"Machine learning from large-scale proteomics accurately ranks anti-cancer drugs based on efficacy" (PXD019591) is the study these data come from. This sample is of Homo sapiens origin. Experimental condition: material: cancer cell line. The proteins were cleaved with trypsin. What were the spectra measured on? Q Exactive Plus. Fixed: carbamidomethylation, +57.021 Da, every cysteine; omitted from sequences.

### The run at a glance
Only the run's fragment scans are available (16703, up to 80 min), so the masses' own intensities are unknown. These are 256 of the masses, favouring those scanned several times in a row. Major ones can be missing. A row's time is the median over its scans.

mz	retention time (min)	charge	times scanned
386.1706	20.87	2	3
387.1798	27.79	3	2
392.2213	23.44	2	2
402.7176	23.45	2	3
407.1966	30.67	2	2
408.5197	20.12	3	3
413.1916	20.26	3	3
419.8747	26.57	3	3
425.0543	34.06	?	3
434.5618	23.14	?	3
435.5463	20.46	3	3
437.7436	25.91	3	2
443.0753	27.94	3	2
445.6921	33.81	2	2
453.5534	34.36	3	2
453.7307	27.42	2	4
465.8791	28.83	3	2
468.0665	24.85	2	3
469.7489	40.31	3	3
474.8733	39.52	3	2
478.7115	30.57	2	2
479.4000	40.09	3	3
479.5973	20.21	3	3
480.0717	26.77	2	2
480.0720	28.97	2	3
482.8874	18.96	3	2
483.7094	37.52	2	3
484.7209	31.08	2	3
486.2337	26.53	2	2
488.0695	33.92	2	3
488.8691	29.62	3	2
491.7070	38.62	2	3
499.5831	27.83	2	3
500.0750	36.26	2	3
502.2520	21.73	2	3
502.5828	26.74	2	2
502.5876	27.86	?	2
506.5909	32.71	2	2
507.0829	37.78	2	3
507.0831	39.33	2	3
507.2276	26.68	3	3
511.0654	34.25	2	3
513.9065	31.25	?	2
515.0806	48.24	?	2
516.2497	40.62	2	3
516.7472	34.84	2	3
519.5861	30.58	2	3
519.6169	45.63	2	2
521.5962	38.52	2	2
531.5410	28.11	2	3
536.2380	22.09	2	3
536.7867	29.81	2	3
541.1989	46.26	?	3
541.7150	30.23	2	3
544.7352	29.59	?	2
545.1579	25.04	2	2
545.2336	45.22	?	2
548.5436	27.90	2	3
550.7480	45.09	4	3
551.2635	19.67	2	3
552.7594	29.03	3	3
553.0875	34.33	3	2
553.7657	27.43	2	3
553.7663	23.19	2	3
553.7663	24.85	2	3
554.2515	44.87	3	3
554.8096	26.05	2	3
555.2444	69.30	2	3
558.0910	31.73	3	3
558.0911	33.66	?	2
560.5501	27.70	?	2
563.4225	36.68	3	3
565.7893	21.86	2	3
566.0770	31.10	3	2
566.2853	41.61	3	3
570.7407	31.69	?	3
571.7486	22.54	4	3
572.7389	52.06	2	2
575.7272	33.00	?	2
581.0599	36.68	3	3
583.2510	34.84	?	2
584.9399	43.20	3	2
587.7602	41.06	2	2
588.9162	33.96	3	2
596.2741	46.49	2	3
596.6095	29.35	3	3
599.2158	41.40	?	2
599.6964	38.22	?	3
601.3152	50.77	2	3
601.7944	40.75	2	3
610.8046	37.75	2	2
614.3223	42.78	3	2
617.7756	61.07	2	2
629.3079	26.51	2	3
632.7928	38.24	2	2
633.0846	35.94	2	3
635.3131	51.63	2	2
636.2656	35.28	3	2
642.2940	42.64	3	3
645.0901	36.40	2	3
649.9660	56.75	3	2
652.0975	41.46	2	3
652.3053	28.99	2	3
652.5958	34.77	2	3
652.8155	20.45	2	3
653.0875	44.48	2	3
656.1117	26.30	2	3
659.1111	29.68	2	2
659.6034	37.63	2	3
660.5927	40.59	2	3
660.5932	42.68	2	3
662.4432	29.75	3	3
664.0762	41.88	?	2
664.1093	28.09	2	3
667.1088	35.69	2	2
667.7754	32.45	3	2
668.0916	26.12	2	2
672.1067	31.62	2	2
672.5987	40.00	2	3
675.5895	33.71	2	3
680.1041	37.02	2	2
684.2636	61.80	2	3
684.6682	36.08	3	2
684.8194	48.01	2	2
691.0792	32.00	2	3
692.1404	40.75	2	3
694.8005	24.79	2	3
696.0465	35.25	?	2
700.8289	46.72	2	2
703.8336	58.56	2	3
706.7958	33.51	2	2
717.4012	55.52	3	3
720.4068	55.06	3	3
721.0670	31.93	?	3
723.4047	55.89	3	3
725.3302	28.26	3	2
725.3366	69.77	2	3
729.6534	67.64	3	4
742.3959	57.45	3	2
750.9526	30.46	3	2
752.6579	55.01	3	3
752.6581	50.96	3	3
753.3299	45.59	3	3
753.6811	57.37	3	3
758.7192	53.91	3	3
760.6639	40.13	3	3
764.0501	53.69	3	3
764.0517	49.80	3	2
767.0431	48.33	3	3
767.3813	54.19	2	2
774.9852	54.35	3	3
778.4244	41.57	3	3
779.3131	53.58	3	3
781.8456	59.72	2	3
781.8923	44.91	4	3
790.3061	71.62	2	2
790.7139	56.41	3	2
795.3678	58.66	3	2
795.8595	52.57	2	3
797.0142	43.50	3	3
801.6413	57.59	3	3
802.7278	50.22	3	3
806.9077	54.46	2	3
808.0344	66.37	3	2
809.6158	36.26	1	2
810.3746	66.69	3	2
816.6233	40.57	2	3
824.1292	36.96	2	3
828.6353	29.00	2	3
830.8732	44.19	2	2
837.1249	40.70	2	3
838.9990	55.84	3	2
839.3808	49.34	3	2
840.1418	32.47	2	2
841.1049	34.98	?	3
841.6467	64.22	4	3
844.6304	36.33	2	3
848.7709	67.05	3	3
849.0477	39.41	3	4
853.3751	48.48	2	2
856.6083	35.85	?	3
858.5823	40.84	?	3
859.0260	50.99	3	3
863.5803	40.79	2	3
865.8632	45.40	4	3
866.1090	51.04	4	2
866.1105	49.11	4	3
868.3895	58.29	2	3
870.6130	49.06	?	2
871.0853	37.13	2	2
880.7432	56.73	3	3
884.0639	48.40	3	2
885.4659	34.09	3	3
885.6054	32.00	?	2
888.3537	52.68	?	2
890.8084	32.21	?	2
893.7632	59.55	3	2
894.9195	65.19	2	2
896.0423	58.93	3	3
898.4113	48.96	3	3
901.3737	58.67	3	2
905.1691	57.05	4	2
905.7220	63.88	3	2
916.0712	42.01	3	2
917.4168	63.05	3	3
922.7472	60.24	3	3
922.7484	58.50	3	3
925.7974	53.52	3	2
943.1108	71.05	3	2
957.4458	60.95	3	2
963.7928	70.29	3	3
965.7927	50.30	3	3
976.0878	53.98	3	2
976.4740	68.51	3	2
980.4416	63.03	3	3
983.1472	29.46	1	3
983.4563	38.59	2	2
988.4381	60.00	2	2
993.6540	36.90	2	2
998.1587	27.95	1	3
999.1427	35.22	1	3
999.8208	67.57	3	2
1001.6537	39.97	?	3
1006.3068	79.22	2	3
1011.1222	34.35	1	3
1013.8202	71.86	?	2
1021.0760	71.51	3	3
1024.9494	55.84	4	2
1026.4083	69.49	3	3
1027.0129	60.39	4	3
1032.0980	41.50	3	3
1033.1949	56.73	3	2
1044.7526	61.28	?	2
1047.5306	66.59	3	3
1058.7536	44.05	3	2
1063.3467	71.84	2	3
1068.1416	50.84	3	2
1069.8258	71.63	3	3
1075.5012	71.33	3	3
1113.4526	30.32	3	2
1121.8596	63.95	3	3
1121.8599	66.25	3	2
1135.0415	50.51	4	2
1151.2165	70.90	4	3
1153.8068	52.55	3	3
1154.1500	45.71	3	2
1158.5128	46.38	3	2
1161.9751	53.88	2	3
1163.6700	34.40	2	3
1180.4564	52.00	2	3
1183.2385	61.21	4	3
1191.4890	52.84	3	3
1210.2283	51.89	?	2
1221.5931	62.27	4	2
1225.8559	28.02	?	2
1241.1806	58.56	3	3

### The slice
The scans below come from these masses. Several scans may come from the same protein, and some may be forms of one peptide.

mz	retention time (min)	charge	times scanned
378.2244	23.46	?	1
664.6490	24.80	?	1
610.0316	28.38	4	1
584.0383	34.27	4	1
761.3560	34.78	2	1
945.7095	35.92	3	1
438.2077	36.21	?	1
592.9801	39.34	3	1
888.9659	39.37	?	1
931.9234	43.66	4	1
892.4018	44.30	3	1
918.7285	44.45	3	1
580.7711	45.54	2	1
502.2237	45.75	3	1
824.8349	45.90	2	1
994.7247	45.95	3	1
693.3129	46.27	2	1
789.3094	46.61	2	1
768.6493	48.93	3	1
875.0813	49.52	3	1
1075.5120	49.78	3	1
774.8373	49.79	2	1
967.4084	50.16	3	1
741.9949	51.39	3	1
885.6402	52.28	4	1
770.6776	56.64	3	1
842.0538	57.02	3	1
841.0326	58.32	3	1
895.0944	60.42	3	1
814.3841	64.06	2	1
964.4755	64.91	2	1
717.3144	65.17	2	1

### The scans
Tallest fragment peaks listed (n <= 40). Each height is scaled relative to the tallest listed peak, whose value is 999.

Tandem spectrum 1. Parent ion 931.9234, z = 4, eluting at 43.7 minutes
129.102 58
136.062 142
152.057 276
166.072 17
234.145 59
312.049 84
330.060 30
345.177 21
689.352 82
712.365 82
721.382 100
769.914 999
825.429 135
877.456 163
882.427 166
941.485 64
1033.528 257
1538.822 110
Fragment assignments: 129.102 y1-H2O+, 234.145 y2+, 345.177 b3+, 689.352 y20+++, 721.382 y14++, 769.914 y15++, 825.429 y16-NH3++, 877.456 y17++, 941.485 y18++, 1033.528 y20++, 1538.822 y15+
Best match: TKDQPDGSSLS(+79.97)PAQS(+79.97)PSQSQPPAASSLREPGLESK (25%) or TKDQPDGS(+79.97)SLS(+79.97)PAQSPSQSQPPAASSLREPGLESK (5%) or TKDQPDGSS(+79.97)LS(+79.97)PAQSPSQSQPPAASSLREPGLESK (5%) or TKDQPDGSS(+79.97)LSPAQS(+79.97)PSQSQPPAASSLREPGLESK (5%)
The fragments leave the site open.

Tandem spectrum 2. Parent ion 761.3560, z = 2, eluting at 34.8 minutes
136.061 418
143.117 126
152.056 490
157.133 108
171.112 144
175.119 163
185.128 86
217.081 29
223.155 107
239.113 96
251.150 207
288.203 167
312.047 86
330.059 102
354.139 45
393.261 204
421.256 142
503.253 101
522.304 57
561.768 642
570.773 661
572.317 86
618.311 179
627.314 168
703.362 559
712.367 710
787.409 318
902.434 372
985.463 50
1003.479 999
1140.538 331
Fragment assignments: 143.117 a2+, 171.112 b2+, 175.119 y1+, 217.081 internal-TD, 223.155 internal-LH-CO, 239.113 internal-HT, 251.150 internal-LH, 288.203 y2+, 354.139 internal-HTD, 393.261 a4+, 421.256 b4+, 522.304 b5+, 570.773 y10-H3PO4++, 572.317 y5-H3PO4+, 627.314 y11-H3PO4++, 712.367 prec-H3PO4++, 787.409 y7-H3PO4+, 902.434 y8-H3PO4+, 1003.479 y9-H3PO4+, 1140.538 y10-H3PO4+
Best match: GILHTDSQSQS(+79.97)LR (55%) or GILHTDSQS(+79.97)QSLR (30%) or GILHTDS(+79.97)QSQSLR (10%)
The fragments leave the site open.

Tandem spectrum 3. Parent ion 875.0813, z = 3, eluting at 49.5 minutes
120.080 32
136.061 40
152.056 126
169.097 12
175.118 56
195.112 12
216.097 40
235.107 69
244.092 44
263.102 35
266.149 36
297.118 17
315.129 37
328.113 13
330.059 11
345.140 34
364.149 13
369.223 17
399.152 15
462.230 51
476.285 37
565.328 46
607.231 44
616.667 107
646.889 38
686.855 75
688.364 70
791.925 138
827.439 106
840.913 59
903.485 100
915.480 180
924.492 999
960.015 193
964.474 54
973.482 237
Fragment assignments: 120.080 imm. F, 169.097 internal-AP, 175.118 y1+, 195.112 internal-PP, 216.097 internal-TN, 235.107 a2+, 244.092 internal-NE, 263.102 b2+, 266.149 internal-APP, 297.118 internal-NEA-H2O, 315.129 internal-NEA, 345.140 internal-TNE, 364.149 b3+, 476.285 internal-PPAPL, 565.328 y4+, 607.231 b5+, 686.855 y13-H3PO4++, 791.925 y15-H3PO4++, 827.439 y16-H3PO4++, 840.913 y15++, 924.492 y18-H3PO4++, 960.015 y19-H3PO4++, 964.474 y18-H2O++, 973.482 y18++
Best match: DFTNEAPPAPLPDASASPLS(+79.97)PHRR (50%) or DFTNEAPPAPLPDASAS(+79.97)PLSPHRR (35%) or DFTNEAPPAPLPDAS(+79.97)ASPLSPHRR (5%)
The fragments leave the site open.

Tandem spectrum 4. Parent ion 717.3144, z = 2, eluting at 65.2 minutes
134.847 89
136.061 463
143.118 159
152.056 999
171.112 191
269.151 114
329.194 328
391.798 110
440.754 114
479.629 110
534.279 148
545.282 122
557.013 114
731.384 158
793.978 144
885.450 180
Fragment assignments: 143.118 a2+, 171.112 b2+, 329.194 y3+, 545.282 y5-H3PO4+, 731.384 y7-H3PO4+, 885.450 y9-H3PO4+
Best match: AVLS(+79.97)PGSVFS(+79.97)PGR (90%)

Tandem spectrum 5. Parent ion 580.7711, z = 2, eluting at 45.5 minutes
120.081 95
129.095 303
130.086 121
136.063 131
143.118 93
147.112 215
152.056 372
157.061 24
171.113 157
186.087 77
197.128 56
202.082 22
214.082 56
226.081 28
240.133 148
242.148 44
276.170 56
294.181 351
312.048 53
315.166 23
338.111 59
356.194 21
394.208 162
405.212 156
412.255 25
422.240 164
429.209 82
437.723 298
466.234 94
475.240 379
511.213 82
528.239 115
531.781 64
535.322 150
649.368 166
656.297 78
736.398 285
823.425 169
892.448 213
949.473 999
Fragment assignments: 120.081 imm. F, 130.086 y1-NH3+, 143.118 a2+, 147.112 y1+, 171.113 b2+, 202.082 internal-SN, 240.133 b3-H3PO4+, 242.148 internal-LQ, 276.170 y2-H2O+, 294.181 y2+, 315.166 internal-SNL, 338.111 b3+, 356.194 internal-NLQ, 405.212 y3-NH3+, 422.240 y3+, 475.240 y9-H3PO4++, 528.239 b6-H3PO4+, 531.781 prec-H3PO4++, 535.322 y4+, 649.368 y5+, 736.398 y6+, 823.425 y7+, 892.448 y8-H3PO4+, 949.473 y9-H3PO4+
Best match: LGS(+79.97)SSNLQFK (99%)

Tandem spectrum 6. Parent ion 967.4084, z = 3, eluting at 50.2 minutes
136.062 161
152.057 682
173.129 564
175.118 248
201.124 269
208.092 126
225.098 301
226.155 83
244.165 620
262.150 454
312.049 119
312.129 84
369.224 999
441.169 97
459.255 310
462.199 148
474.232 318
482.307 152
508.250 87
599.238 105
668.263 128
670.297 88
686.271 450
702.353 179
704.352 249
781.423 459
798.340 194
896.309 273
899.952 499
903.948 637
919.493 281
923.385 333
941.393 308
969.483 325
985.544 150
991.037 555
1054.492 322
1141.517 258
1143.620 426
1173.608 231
Fragment assignments: 225.098 b2+, 226.155 y2-H2O+, 244.165 y2+, 312.129 b3+, 441.169 b4+, 459.255 y4+, 462.199 b10-H2O++, 599.238 b6+, 668.263 b7-H2O+, 686.271 b7+, 702.353 y6+, 704.352 y13-H3PO4++, 923.385 b10-H2O+, 941.393 b10+, 969.483 y9-H3PO4+, 1141.517 b12+
Best match: SHSESASPSALSSS(+79.97)PNNLS(+79.97)PTGWSQPK (75%) or SHSESASPSALSS(+79.97)SPNNLS(+79.97)PTGWSQPK (15%)
The fragments leave the site open.

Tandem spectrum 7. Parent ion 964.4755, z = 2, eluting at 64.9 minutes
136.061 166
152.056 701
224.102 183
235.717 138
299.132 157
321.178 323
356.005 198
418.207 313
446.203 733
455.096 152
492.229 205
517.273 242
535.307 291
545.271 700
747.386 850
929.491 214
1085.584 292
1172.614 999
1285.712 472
Fragment assignments: 224.102 b3-H2O+, 299.132 b4+, 321.178 y3+, 418.207 a5+, 446.203 b5+, 517.273 a6+, 535.307 y5+, 545.271 b6+, 747.386 y7+, 929.491 y9-H3PO4+, 1085.584 y11-H3PO4+, 1172.614 y12-H3PO4+
Best match: PSGGFVISGVLS(+79.97)PDTISSK (99%)

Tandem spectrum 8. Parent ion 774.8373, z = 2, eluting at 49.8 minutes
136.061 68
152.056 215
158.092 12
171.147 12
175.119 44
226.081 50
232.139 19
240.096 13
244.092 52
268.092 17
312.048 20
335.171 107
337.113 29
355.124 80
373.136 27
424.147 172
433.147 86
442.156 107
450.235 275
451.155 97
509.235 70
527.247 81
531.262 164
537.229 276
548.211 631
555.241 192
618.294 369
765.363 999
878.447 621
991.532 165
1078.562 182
Fragment assignments: 158.092 y1-NH3+, 175.119 y1+, 232.139 y2+, 244.092 b3-H3PO4+, 373.136 b4-H3PO4+, 531.262 y5+, 618.294 y6+, 765.363 y7+, 878.447 y8+, 991.532 y9+, 1078.562 y10+
Best match: SSS(+79.97)ESLIFSGNQGR (35%) or SS(+79.97)SESLIFSGNQGR (35%) or S(+79.97)SSESLIFSGNQGR (25%)
The fragments leave the site open.

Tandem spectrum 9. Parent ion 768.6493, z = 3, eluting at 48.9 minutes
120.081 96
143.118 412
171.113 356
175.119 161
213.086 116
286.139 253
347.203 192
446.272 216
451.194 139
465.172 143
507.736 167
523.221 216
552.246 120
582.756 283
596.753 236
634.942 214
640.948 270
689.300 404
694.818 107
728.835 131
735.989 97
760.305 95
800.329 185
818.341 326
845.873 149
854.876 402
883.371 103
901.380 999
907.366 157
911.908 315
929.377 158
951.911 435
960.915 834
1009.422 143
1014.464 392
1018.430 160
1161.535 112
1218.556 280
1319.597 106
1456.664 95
Fragment assignments: 120.081 imm. F, 143.118 a2+, 171.113 b2+, 175.119 y1+, 213.086 internal-DP, 286.139 b3+, 347.203 y3+, 446.272 y4+, 451.194 y7-H3PO4++, 465.172 internal-DPDH, 507.736 y8-H3PO4++, 523.221 b10++, 596.753 b11++, 689.300 y5+, 694.818 b13-H3PO4++, 728.835 y12-H3PO4++, 735.989 prec-H3PO4+++, 800.329 y6-H2O+, 818.341 y6+, 854.876 y14-H3PO4++, 901.380 y7-H3PO4+, 960.915 y16-H3PO4++, 1014.464 y8-H3PO4+, 1018.430 y17-H3PO4++, 1161.535 y9-H3PO4+, 1218.556 y10-H3PO4+, 1319.597 y11-H3PO4+, 1456.664 y12-H3PO4+
Best match: VADPDHDHTGFLT(+79.97)EY(+79.97)VATR (99%)

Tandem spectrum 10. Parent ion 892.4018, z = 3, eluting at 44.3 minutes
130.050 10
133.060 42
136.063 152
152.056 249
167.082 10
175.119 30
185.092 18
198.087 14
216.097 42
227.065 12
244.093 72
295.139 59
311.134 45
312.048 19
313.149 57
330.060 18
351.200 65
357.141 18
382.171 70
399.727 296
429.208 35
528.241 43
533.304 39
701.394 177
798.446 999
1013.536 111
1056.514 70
Fragment assignments: 167.082 internal-SP-H2O, 175.119 y1+, 185.092 internal-SP, 216.097 a2+, 227.065 b2-NH3+, 244.093 b2+, 313.149 a3+, 351.200 y7++, 357.141 internal-PDGS, 399.727 y8++, 528.241 internal-PSQSQ, 533.304 y5+, 701.394 y7+, 798.446 y8+, 1013.536 y10+
Best match: DQPDGSSLSPAQS(+79.97)PSQSQPPAASSLR (25%) or DQPDGSSLS(+79.97)PAQSPSQSQPPAASSLR (20%) or DQPDGSSLSPAQSPS(+79.97)QSQPPAASSLR (5%)
The fragments leave the site open.

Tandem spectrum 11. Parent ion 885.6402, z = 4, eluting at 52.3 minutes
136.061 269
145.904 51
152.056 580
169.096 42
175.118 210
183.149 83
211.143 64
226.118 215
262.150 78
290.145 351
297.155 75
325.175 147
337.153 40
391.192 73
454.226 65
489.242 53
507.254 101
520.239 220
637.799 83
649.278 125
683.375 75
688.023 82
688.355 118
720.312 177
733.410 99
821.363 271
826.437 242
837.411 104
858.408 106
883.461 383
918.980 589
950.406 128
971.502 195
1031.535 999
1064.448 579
Fragment assignments: 169.096 b2+, 175.118 y1+, 262.150 y2+, 391.192 y3+, 454.226 internal-PLNE, 507.254 internal-PPPSQ, 520.239 y4+, 637.799 y11++, 649.278 y5+, 720.312 y6+, 821.363 y7+, 950.406 y8+, 971.502 b10+, 1064.448 y9+
Best match: APVSSTESVIQSNT(+79.97)PT(+79.97)PPPSQPLNETAEEESR (30%) or APVSSTESVIQSNTPT(+79.97)PPPS(+79.97)QPLNETAEEESR (15%) or APVSSTESVIQSNT(+79.97)PTPPPS(+79.97)QPLNETAEEESR (15%) or APVSSTESVIQS(+79.97)NTPT(+79.97)PPPSQPLNETAEEESR (10%)
The fragments leave the site open.

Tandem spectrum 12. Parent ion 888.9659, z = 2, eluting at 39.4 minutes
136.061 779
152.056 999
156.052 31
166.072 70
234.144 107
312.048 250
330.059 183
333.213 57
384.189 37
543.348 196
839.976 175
Fragment assignments: 234.144 y2+, 333.213 y3+, 384.189 b4-H3PO4+, 543.348 y5+, 839.976 prec-H3PO4++
Best match: NSLS(+79.97)PVQATQKPLVSK (65%) or NSLSPVQAT(+79.97)QKPLVSK (10%) or NS(+79.97)LSPVQATQKPLVSK (10%)
The fragments leave the site open.

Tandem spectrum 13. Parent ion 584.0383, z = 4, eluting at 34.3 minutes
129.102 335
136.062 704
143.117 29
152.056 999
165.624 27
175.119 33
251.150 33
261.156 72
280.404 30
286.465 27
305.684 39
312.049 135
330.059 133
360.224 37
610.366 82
Fragment assignments: 129.102 y1-H2O+, 261.156 y2+, 305.684 y5++, 360.224 y3+, 610.366 y5+
Best match: KPSGLNGEAS(+79.97)KSQEMVHLVNK (20%) or KPSGLNGEASKS(+79.97)QEMVHLVNK (20%) or KPS(+79.97)GLNGEASKSQEMVHLVNK (15%)
The fragments leave the site open.

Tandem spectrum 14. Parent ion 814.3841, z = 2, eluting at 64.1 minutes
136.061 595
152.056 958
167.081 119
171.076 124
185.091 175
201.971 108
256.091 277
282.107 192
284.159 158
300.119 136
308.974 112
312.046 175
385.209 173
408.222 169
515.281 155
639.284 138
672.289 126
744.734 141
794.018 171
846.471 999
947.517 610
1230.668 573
Fragment assignments: 167.081 internal-PS-H2O, 171.076 b2-H3PO4+, 185.091 internal-PS, 284.159 internal-PSV, 300.119 b3-H3PO4+, 385.209 internal-PSVT, 408.222 y3+, 515.281 y9-NH3++, 846.471 y7+, 947.517 y8+, 1230.668 y11+
Best match: S(+79.97)TEPSVTPDLLNFK (65%) or ST(+79.97)EPSVTPDLLNFK (25%)
The fragments leave the site open.

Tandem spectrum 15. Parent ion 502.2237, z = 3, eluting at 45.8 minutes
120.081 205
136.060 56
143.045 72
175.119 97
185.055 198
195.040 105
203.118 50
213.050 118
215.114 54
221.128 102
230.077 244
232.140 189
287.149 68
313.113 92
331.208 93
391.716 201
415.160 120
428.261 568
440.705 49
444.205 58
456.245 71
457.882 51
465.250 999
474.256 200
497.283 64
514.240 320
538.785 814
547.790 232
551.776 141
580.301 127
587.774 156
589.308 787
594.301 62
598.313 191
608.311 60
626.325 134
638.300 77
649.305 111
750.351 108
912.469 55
Fragment assignments: 120.081 imm. F, 175.119 y1+, 213.050 b2-NH3+, 215.114 y2-NH3+, 230.077 b2+, 232.140 y2+, 313.113 b3-H2O+, 331.208 y3+, 391.716 y7-H3PO4++, 428.261 y4+, 440.705 y7++, 465.250 y8-H3PO4++, 497.283 y5-H3PO4+, 514.240 y8++, 538.785 y9-H3PO4++, 587.774 y9++, 589.308 y10-H3PO4++, 626.325 y6-H3PO4+, 638.300 y10++
Best match: DNTFFRES(+79.97)PVGR (99%)

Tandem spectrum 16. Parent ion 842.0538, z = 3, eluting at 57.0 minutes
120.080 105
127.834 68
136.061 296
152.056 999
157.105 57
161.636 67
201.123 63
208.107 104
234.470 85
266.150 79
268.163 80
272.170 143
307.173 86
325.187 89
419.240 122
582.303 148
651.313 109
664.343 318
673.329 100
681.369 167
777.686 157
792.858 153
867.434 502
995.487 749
Fragment assignments: 120.080 imm. F, 201.123 a2+, 272.170 y2+, 325.187 internal-PVQ, 419.240 y3+, 582.303 y4+, 651.313 b6+, 664.343 y5-NH3+, 681.369 y5+, 867.434 y7+, 995.487 y8+
Best match: LDDGHLNNSLSS(+79.97)PVQADVYFPR (60%) or LDDGHLNNSLS(+79.97)SPVQADVYFPR (20%) or LDDGHLNNS(+79.97)LSSPVQADVYFPR (10%)
The fragments leave the site open.

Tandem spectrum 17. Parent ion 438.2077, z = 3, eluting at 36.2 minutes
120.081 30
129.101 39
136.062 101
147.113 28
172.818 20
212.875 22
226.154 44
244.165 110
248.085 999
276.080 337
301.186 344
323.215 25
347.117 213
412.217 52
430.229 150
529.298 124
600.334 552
Fragment assignments: 129.101 y1-H2O+, 147.113 y1+, 226.154 y2-H2O+, 244.165 y2+, 301.186 y3+, 529.298 y5+
Best match: EAPEPMELDGPK (90%)

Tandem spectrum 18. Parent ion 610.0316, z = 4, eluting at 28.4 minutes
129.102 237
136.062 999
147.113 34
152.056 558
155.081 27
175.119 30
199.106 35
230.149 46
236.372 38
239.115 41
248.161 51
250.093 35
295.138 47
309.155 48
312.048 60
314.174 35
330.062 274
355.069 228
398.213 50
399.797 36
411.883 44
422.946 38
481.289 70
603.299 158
Fragment assignments: 129.102 y1-H2O+, 147.113 y1+, 230.149 b2+, 248.161 y2+, 314.174 b6++, 603.299 y5+
Best match: TKPTQAAGPSS(+79.97)PQKPPT(+79.97)PEETK (35%) or TKPTQAAGPS(+79.97)SPQKPPT(+79.97)PEETK (10%) or TKPTQAAGPS(+79.97)S(+79.97)PQKPPTPEETK (5%)
The fragments leave the site open.

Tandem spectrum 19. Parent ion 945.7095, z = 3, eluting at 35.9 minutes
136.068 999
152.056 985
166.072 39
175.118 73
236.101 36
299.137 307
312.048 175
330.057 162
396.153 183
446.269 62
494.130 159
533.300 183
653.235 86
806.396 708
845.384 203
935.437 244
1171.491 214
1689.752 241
Fragment assignments: 175.118 y1+, 299.137 a2+, 396.153 b3-H3PO4+, 446.269 y4+, 494.130 b3+, 533.300 y5+, 653.235 b5-H3PO4+, 806.396 y8+, 845.384 y16++, 935.437 y9+, 1171.491 y21++, 1689.752 y16+
Best match: YYS(+79.97)PCEEHPAETNQNEGSESGTIR (90%)

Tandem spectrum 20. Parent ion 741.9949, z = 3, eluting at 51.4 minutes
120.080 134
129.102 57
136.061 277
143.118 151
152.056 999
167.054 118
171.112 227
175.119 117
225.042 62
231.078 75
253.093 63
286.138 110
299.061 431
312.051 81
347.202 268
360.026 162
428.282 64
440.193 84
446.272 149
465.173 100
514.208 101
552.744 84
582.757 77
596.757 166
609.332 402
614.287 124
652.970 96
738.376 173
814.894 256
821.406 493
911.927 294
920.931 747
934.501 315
Relative to scan 9, the neutral mass is about 79.96 Da lighter. Recurring here: that scan's b2+, b3+, b11++, y1+, y3+ and y4+. Moved by the same mass: that scan's y5+ to 609.332, y6+ to 738.376.
Fragment assignments: 120.080 imm. F, 143.118 a2+, 171.112 b2+, 175.119 y1+, 253.093 internal-DH, 286.138 b3+, 347.202 y3+, 446.272 y4+, 465.173 internal-DPDH, 514.208 b10-H2O++, 596.757 b11++, 609.332 y5+, 738.376 y6+, 814.894 y14-H3PO4++, 821.406 y7-H3PO4+, 920.931 y16-H3PO4++, 934.501 y8-H3PO4+
Best match: VADPDHDHTGFLT(+79.97)EYVATR (98%)

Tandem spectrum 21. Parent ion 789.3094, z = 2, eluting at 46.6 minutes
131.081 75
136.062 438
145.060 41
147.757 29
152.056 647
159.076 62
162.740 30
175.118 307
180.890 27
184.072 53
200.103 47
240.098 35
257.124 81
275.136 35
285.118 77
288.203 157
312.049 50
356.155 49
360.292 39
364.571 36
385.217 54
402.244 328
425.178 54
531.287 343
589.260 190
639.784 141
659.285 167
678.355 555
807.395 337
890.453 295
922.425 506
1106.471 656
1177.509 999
Fragment assignments: 131.081 internal-GT-CO, 145.060 b2+, 159.076 internal-GT, 175.118 y1+, 184.072 b3-H2O+, 285.118 b4-H2O+, 288.203 y2+, 356.155 b5-H2O+, 385.217 y3-NH3+, 402.244 y3+, 531.287 y4+, 589.260 y10-H3PO4++, 639.784 y11-H3PO4++, 678.355 y5+, 807.395 y6+, 922.425 y7+, 1106.471 y9-H3PO4+, 1177.509 y10-H3PO4+
Best match: GSGTAS(+79.97)DDEFENLR (99%)

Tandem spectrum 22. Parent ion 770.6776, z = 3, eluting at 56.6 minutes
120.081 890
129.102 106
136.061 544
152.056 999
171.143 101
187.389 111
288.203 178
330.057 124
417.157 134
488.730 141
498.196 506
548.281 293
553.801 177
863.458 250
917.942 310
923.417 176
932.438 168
Fragment assignments: 120.081 imm. F, 288.203 y2+, 548.281 y4+, 553.801 y9++, 863.458 y7+, 917.942 y17-H3PO4++, 923.417 y16++
Best match: ETFSS(+79.97)AEGTVDKDTTIMELR (45%) or ETFSSAEGT(+79.97)VDKDTTIMELR (30%) or ETFS(+79.97)SAEGTVDKDTTIMELR (10%)
The fragments leave the site open.

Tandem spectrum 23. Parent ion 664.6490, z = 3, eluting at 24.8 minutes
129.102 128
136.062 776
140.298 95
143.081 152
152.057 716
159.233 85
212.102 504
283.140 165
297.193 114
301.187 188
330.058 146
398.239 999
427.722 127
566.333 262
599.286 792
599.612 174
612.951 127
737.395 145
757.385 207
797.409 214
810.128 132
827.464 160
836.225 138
Fragment assignments: 129.102 y1-H2O+, 143.081 b2+, 212.102 b3-H2O+, 283.140 b4-H2O+, 297.193 internal-PAK, 301.187 y3+, 398.239 y4+, 566.333 y6+, 737.395 b9-H3PO4+, 797.409 b18-H3PO4++
Best match: AASAPAKGT(+79.97)PGKGAT(+79.97)PAPPGK (75%) or AAS(+79.97)APAKGTPGKGAT(+79.97)PAPPGK (10%)
The fragments leave the site open.

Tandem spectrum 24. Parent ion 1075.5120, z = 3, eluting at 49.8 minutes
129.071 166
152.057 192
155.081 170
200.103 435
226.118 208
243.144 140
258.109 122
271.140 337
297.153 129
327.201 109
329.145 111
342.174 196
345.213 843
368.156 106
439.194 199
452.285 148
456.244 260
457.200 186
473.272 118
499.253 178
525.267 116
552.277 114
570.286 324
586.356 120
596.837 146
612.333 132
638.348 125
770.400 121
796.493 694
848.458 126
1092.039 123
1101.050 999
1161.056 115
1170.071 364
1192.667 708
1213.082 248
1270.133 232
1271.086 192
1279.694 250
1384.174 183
Fragment assignments: 155.081 internal-PG, 200.103 b3+, 226.118 internal-QP, 243.144 a4+, 258.109 internal-AAD, 271.140 b4+, 327.201 y3-H2O+, 329.145 internal-AAAD, 342.174 b5+, 345.213 y3+, 439.194 b6-H2O+, 452.285 internal-QPLL, 456.244 y4-NH3+, 457.200 b6+, 473.272 y4+, 552.277 b7-H2O+, 570.286 b7+, 586.356 y5+, 596.837 y12++, 770.400 b9+, 796.493 y7+, 1092.039 y22-H2O++, 1101.050 y22++, 1192.667 y12+, 1279.694 y13+
Best match: GAAAADLLSSS(+79.97)PESQHGGTQSPGGGQPLLQPTK (60%) or GAAAADLLSS(+79.97)SPESQHGGTQSPGGGQPLLQPTK (15%) or GAAAADLLS(+79.97)SSPESQHGGTQSPGGGQPLLQPTK (10%)
The fragments leave the site open.

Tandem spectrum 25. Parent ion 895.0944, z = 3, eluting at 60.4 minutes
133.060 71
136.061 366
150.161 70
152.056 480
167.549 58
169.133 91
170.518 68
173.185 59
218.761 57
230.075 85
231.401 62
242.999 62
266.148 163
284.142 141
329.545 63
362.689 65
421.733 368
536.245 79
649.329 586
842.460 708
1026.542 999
Fragment assignments: 266.148 internal-PPA, 421.733 y8++, 536.245 b6-H3PO4+, 649.329 b7-H3PO4+, 842.460 y8+, 1026.542 y10+
Best match: SNS(+79.97)PPALGPEACPVSLPSPPEASTLK (30%) or S(+79.97)NSPPALGPEACPVSLPSPPEASTLK (25%)
The fragments leave the site open.

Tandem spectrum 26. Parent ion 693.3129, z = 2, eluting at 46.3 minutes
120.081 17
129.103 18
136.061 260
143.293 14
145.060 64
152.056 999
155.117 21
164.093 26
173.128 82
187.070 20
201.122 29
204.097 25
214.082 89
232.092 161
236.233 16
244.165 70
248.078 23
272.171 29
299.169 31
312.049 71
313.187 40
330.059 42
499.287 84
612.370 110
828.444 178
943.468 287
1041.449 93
Fragment assignments: 129.103 y1-H2O+, 145.060 b2+, 173.128 internal-SL-CO, 201.122 internal-SL, 204.097 a3+, 214.082 b3-H2O+, 232.092 b3+, 244.165 y2+, 313.187 y3-H3PO4+, 499.287 y5-H3PO4+, 612.370 y6-H3PO4+, 828.444 y8-H3PO4+, 943.468 y9-H3PO4+, 1041.449 y9+
Best match: SGSLDSELSVS(+79.97)PK (85%) or SGSLDSELS(+79.97)VSPK (10%)
The fragments leave the site open.

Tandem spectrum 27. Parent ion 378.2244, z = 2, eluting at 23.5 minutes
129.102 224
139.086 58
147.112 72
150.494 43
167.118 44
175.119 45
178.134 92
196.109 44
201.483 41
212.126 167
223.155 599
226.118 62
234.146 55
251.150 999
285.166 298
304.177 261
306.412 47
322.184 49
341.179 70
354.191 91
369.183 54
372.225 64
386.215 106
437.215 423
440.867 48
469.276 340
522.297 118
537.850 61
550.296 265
Fragment assignments: 129.102 y1-H2O+, 147.112 y1+, 196.109 b4-H2O++, 223.155 a2+, 234.146 y2+, 251.150 b2+, 304.177 b3-H2O+, 322.184 b3+, 522.297 b5+
Best match: IHASISK (40%)

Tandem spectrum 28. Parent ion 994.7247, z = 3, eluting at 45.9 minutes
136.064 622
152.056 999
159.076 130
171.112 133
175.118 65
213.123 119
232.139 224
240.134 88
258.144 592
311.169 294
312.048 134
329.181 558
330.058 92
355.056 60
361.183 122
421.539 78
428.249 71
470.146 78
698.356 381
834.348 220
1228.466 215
Fragment assignments: 159.076 b2+, 171.112 internal-AV, 175.118 y1+, 232.139 y2+, 240.134 b3-H2O+, 258.144 b3+, 311.169 b4-H2O+, 329.181 b4+, 361.183 y3+, 428.249 b5+, 698.356 y6+, 834.348 y15-H3PO4++
Best match: SAVAVYSYSCEGPEEES(+79.97)EDDSHLEGR (65%) or SAVAVYSYSCEGPEEESEDDS(+79.97)HLEGR (5%) or SAVAVYS(+79.97)YSCEGPEEESEDDSHLEGR (5%) or SAVAVYSYS(+79.97)CEGPEEESEDDSHLEGR (5%)
The fragments leave the site open.

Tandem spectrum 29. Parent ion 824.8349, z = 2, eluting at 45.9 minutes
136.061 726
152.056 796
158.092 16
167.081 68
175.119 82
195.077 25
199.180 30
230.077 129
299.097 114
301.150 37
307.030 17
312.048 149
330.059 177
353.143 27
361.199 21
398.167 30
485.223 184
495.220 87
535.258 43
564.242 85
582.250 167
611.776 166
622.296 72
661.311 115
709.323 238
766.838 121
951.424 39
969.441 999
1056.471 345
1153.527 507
Fragment assignments: 158.092 y1-NH3+, 175.119 y1+, 230.077 b3+, 361.199 y2+, 398.167 b5-H3PO4+, 485.223 y8++, 495.220 b6-H3PO4+, 535.258 y4+, 582.250 b7-H3PO4+, 611.776 y11-H3PO4++, 622.296 y5+, 661.311 y12-H3PO4++, 709.323 y6+, 951.424 y8-H2O+, 969.441 y8+, 1056.471 y9+, 1153.527 y10+
Best match: GGDVS(+79.97)PSPYSSSSWR (99%)

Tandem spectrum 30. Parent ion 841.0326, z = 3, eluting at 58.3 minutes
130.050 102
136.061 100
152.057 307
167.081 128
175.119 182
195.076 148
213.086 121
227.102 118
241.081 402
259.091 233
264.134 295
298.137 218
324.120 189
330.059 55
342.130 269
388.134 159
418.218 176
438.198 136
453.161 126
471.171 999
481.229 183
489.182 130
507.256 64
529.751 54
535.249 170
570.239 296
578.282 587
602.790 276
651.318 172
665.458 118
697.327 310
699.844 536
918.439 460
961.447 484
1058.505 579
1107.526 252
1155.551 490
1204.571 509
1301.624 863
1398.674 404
Fragment assignments: 130.050 b1+, 175.119 y1+, 227.102 internal-PE, 241.081 b2-H2O+, 259.091 b2+, 298.137 internal-PEA, 388.134 b3+, 471.171 b4-H2O+, 489.182 b4+, 570.239 b5-H2O+, 602.790 y10++, 651.318 y11++, 697.327 y5+, 699.844 y12++, 918.439 y17-H3PO4++, 1107.526 y9+, 1204.571 y10+, 1301.624 y11+, 1398.674 y12+
Best match: (+42.01)-SEETVPEAAS(+79.97)PPPPQGQPYFDR (99%)

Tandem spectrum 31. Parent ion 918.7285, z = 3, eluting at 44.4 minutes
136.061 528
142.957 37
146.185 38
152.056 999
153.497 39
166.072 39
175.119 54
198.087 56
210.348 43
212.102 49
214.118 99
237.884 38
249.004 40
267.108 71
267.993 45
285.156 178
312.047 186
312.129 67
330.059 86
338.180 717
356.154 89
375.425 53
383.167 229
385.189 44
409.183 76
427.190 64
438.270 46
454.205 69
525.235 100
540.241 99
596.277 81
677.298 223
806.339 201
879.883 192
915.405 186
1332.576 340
Fragment assignments: 175.119 y1+, 214.118 internal-AAA, 267.108 internal-EH, 285.156 internal-AAAA, 312.129 b5-H2O+, 338.180 y2+, 383.167 b6-H2O+, 454.205 b7-H2O+, 525.235 b8-H2O+, 540.241 y4+, 596.277 b9-H2O+, 677.298 y5+, 806.339 y6+, 879.883 y17-H3PO4++, 915.405 y18-H3PO4++, 1332.576 y11+
Best match: GGGSAAAAAAAAASGGGVS(+79.97)PDNSIEHSDYR (75%) or GGGSAAAAAAAAAS(+79.97)GGGVSPDNSIEHSDYR (15%)
The fragments leave the site open.

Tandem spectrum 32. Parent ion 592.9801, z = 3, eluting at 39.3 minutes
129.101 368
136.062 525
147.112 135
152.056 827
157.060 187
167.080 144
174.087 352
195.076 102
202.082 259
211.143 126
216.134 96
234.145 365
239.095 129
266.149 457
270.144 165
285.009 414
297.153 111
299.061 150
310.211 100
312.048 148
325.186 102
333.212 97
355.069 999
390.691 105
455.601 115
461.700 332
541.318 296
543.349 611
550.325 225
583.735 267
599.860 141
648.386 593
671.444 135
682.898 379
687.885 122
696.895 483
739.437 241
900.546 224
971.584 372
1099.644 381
Fragment assignments: 129.101 y1-H2O+, 147.112 y1+, 174.087 a2+, 202.082 b2+, 211.143 internal-PL, 216.134 y2-H2O+, 234.145 y2+, 297.153 b3-H2O+, 310.211 internal-PLV, 325.186 internal-PVQ, 333.212 y3+, 541.318 y10-H2O++, 543.349 y5+, 550.325 y10++, 599.860 y11++, 648.386 y12++, 671.444 y6+, 682.898 y13-H3PO4++, 739.437 y14-H3PO4++, 900.546 y8+, 971.584 y9+, 1099.644 y10+
Best match: NSLS(+79.97)PVQATQKPLVSK (99%)

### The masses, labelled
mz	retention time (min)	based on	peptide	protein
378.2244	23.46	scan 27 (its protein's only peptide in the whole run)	IHASISK (only a guess)	HMCN1, if the peptide is right (rests on one peptide)
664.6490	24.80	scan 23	AASAPAKGT(+79.97)PGKGAT(+79.97)PAPPGK (site uncertain)	TCOF1
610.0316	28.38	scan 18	TKPTQAAGPSS(+79.97)PQKPPT(+79.97)PEETK (only a guess)	XRCC1, if the peptide is right
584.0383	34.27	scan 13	KPSGLNGEAS(+79.97)KSQEMVHLVNK (only a guess)	CD44, if the peptide is right
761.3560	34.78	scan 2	GILHTDSQSQS(+79.97)LR (site uncertain)	PTPN14
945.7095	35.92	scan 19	YYS(+79.97)PCEEHPAETNQNEGSESGTIR	ARHGEF5
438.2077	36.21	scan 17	EAPEPMELDGPK	STAT1
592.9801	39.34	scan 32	NSLS(+79.97)PVQATQKPLVSK	LAD1
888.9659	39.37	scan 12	NSLS(+79.97)PVQATQKPLVSK (site uncertain)	LAD1
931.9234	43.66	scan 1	TKDQPDGSSLS(+79.97)PAQS(+79.97)PSQSQPPAASSLREPGLESK (only a guess)	MPRIP, if the peptide is right
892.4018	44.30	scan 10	DQPDGSSLSPAQS(+79.97)PSQSQPPAASSLR (only a guess)	MPRIP, if the peptide is right
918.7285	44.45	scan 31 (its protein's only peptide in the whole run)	GGGSAAAAAAAAASGGGVS(+79.97)PDNSIEHSDYR (site uncertain)	PBX2 (rests on one peptide)
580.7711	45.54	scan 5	LGS(+79.97)SSNLQFK	DLG5
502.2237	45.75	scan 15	DNTFFRES(+79.97)PVGR	PPHLN1
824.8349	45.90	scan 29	GGDVS(+79.97)PSPYSSSSWR	CDK13
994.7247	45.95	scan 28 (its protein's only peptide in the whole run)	SAVAVYSYSCEGPEEES(+79.97)EDDSHLEGR (site uncertain)	FTO (rests on one peptide)
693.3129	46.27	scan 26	SGSLDSELSVS(+79.97)PK (site uncertain)	AKAP13
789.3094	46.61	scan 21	GSGTAS(+79.97)DDEFENLR	HUWE1
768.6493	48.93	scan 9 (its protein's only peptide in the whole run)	VADPDHDHTGFLT(+79.97)EY(+79.97)VATR	MAPK1 (rests on one peptide)
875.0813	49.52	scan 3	DFTNEAPPAPLPDASASPLS(+79.97)PHRR (site uncertain)	MPRIP
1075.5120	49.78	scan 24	GAAAADLLSSS(+79.97)PESQHGGTQSPGGGQPLLQPTK (site uncertain)	PTPN23
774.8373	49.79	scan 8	SSS(+79.97)ESLIFSGNQGR (site uncertain)	TNS4
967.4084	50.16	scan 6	SHSESASPSALSSS(+79.97)PNNLS(+79.97)PTGWSQPK (site uncertain)	RAF1
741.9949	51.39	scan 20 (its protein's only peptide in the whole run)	VADPDHDHTGFLT(+79.97)EYVATR	MAPK1 (rests on one peptide)
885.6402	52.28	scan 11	APVSSTESVIQSNT(+79.97)PT(+79.97)PPPSQPLNETAEEESR (only a guess)	EML4, if the peptide is right
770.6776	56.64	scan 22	ETFSS(+79.97)AEGTVDKDTTIMELR (site uncertain)	ATRX
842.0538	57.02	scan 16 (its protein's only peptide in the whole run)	LDDGHLNNSLSS(+79.97)PVQADVYFPR (site uncertain)	LGALSL (rests on one peptide)
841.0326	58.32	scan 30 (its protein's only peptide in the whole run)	(+42.01)-SEETVPEAAS(+79.97)PPPPQGQPYFDR	ADD2 (rests on one peptide)
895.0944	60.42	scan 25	SNS(+79.97)PPALGPEACPVSLPSPPEASTLK (only a guess)	SHARPIN, if the peptide is right
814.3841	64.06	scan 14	S(+79.97)TEPSVTPDLLNFK (site uncertain)	MPRIP
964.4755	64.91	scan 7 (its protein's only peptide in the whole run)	PSGGFVISGVLS(+79.97)PDTISSK	CENPC (rests on one peptide)
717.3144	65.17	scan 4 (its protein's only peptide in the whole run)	AVLS(+79.97)PGSVFS(+79.97)PGR	ITPKB (rests on one peptide)

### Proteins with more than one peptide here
- Scans 3 and 14: 2 peptides of Myosin phosphatase Rho-interacting protein (MPRIP, Q6WCQ1). These scans cover residues 346-369 and 377-390 of its 1025 residues. Scans 1 and 10 may belong here too.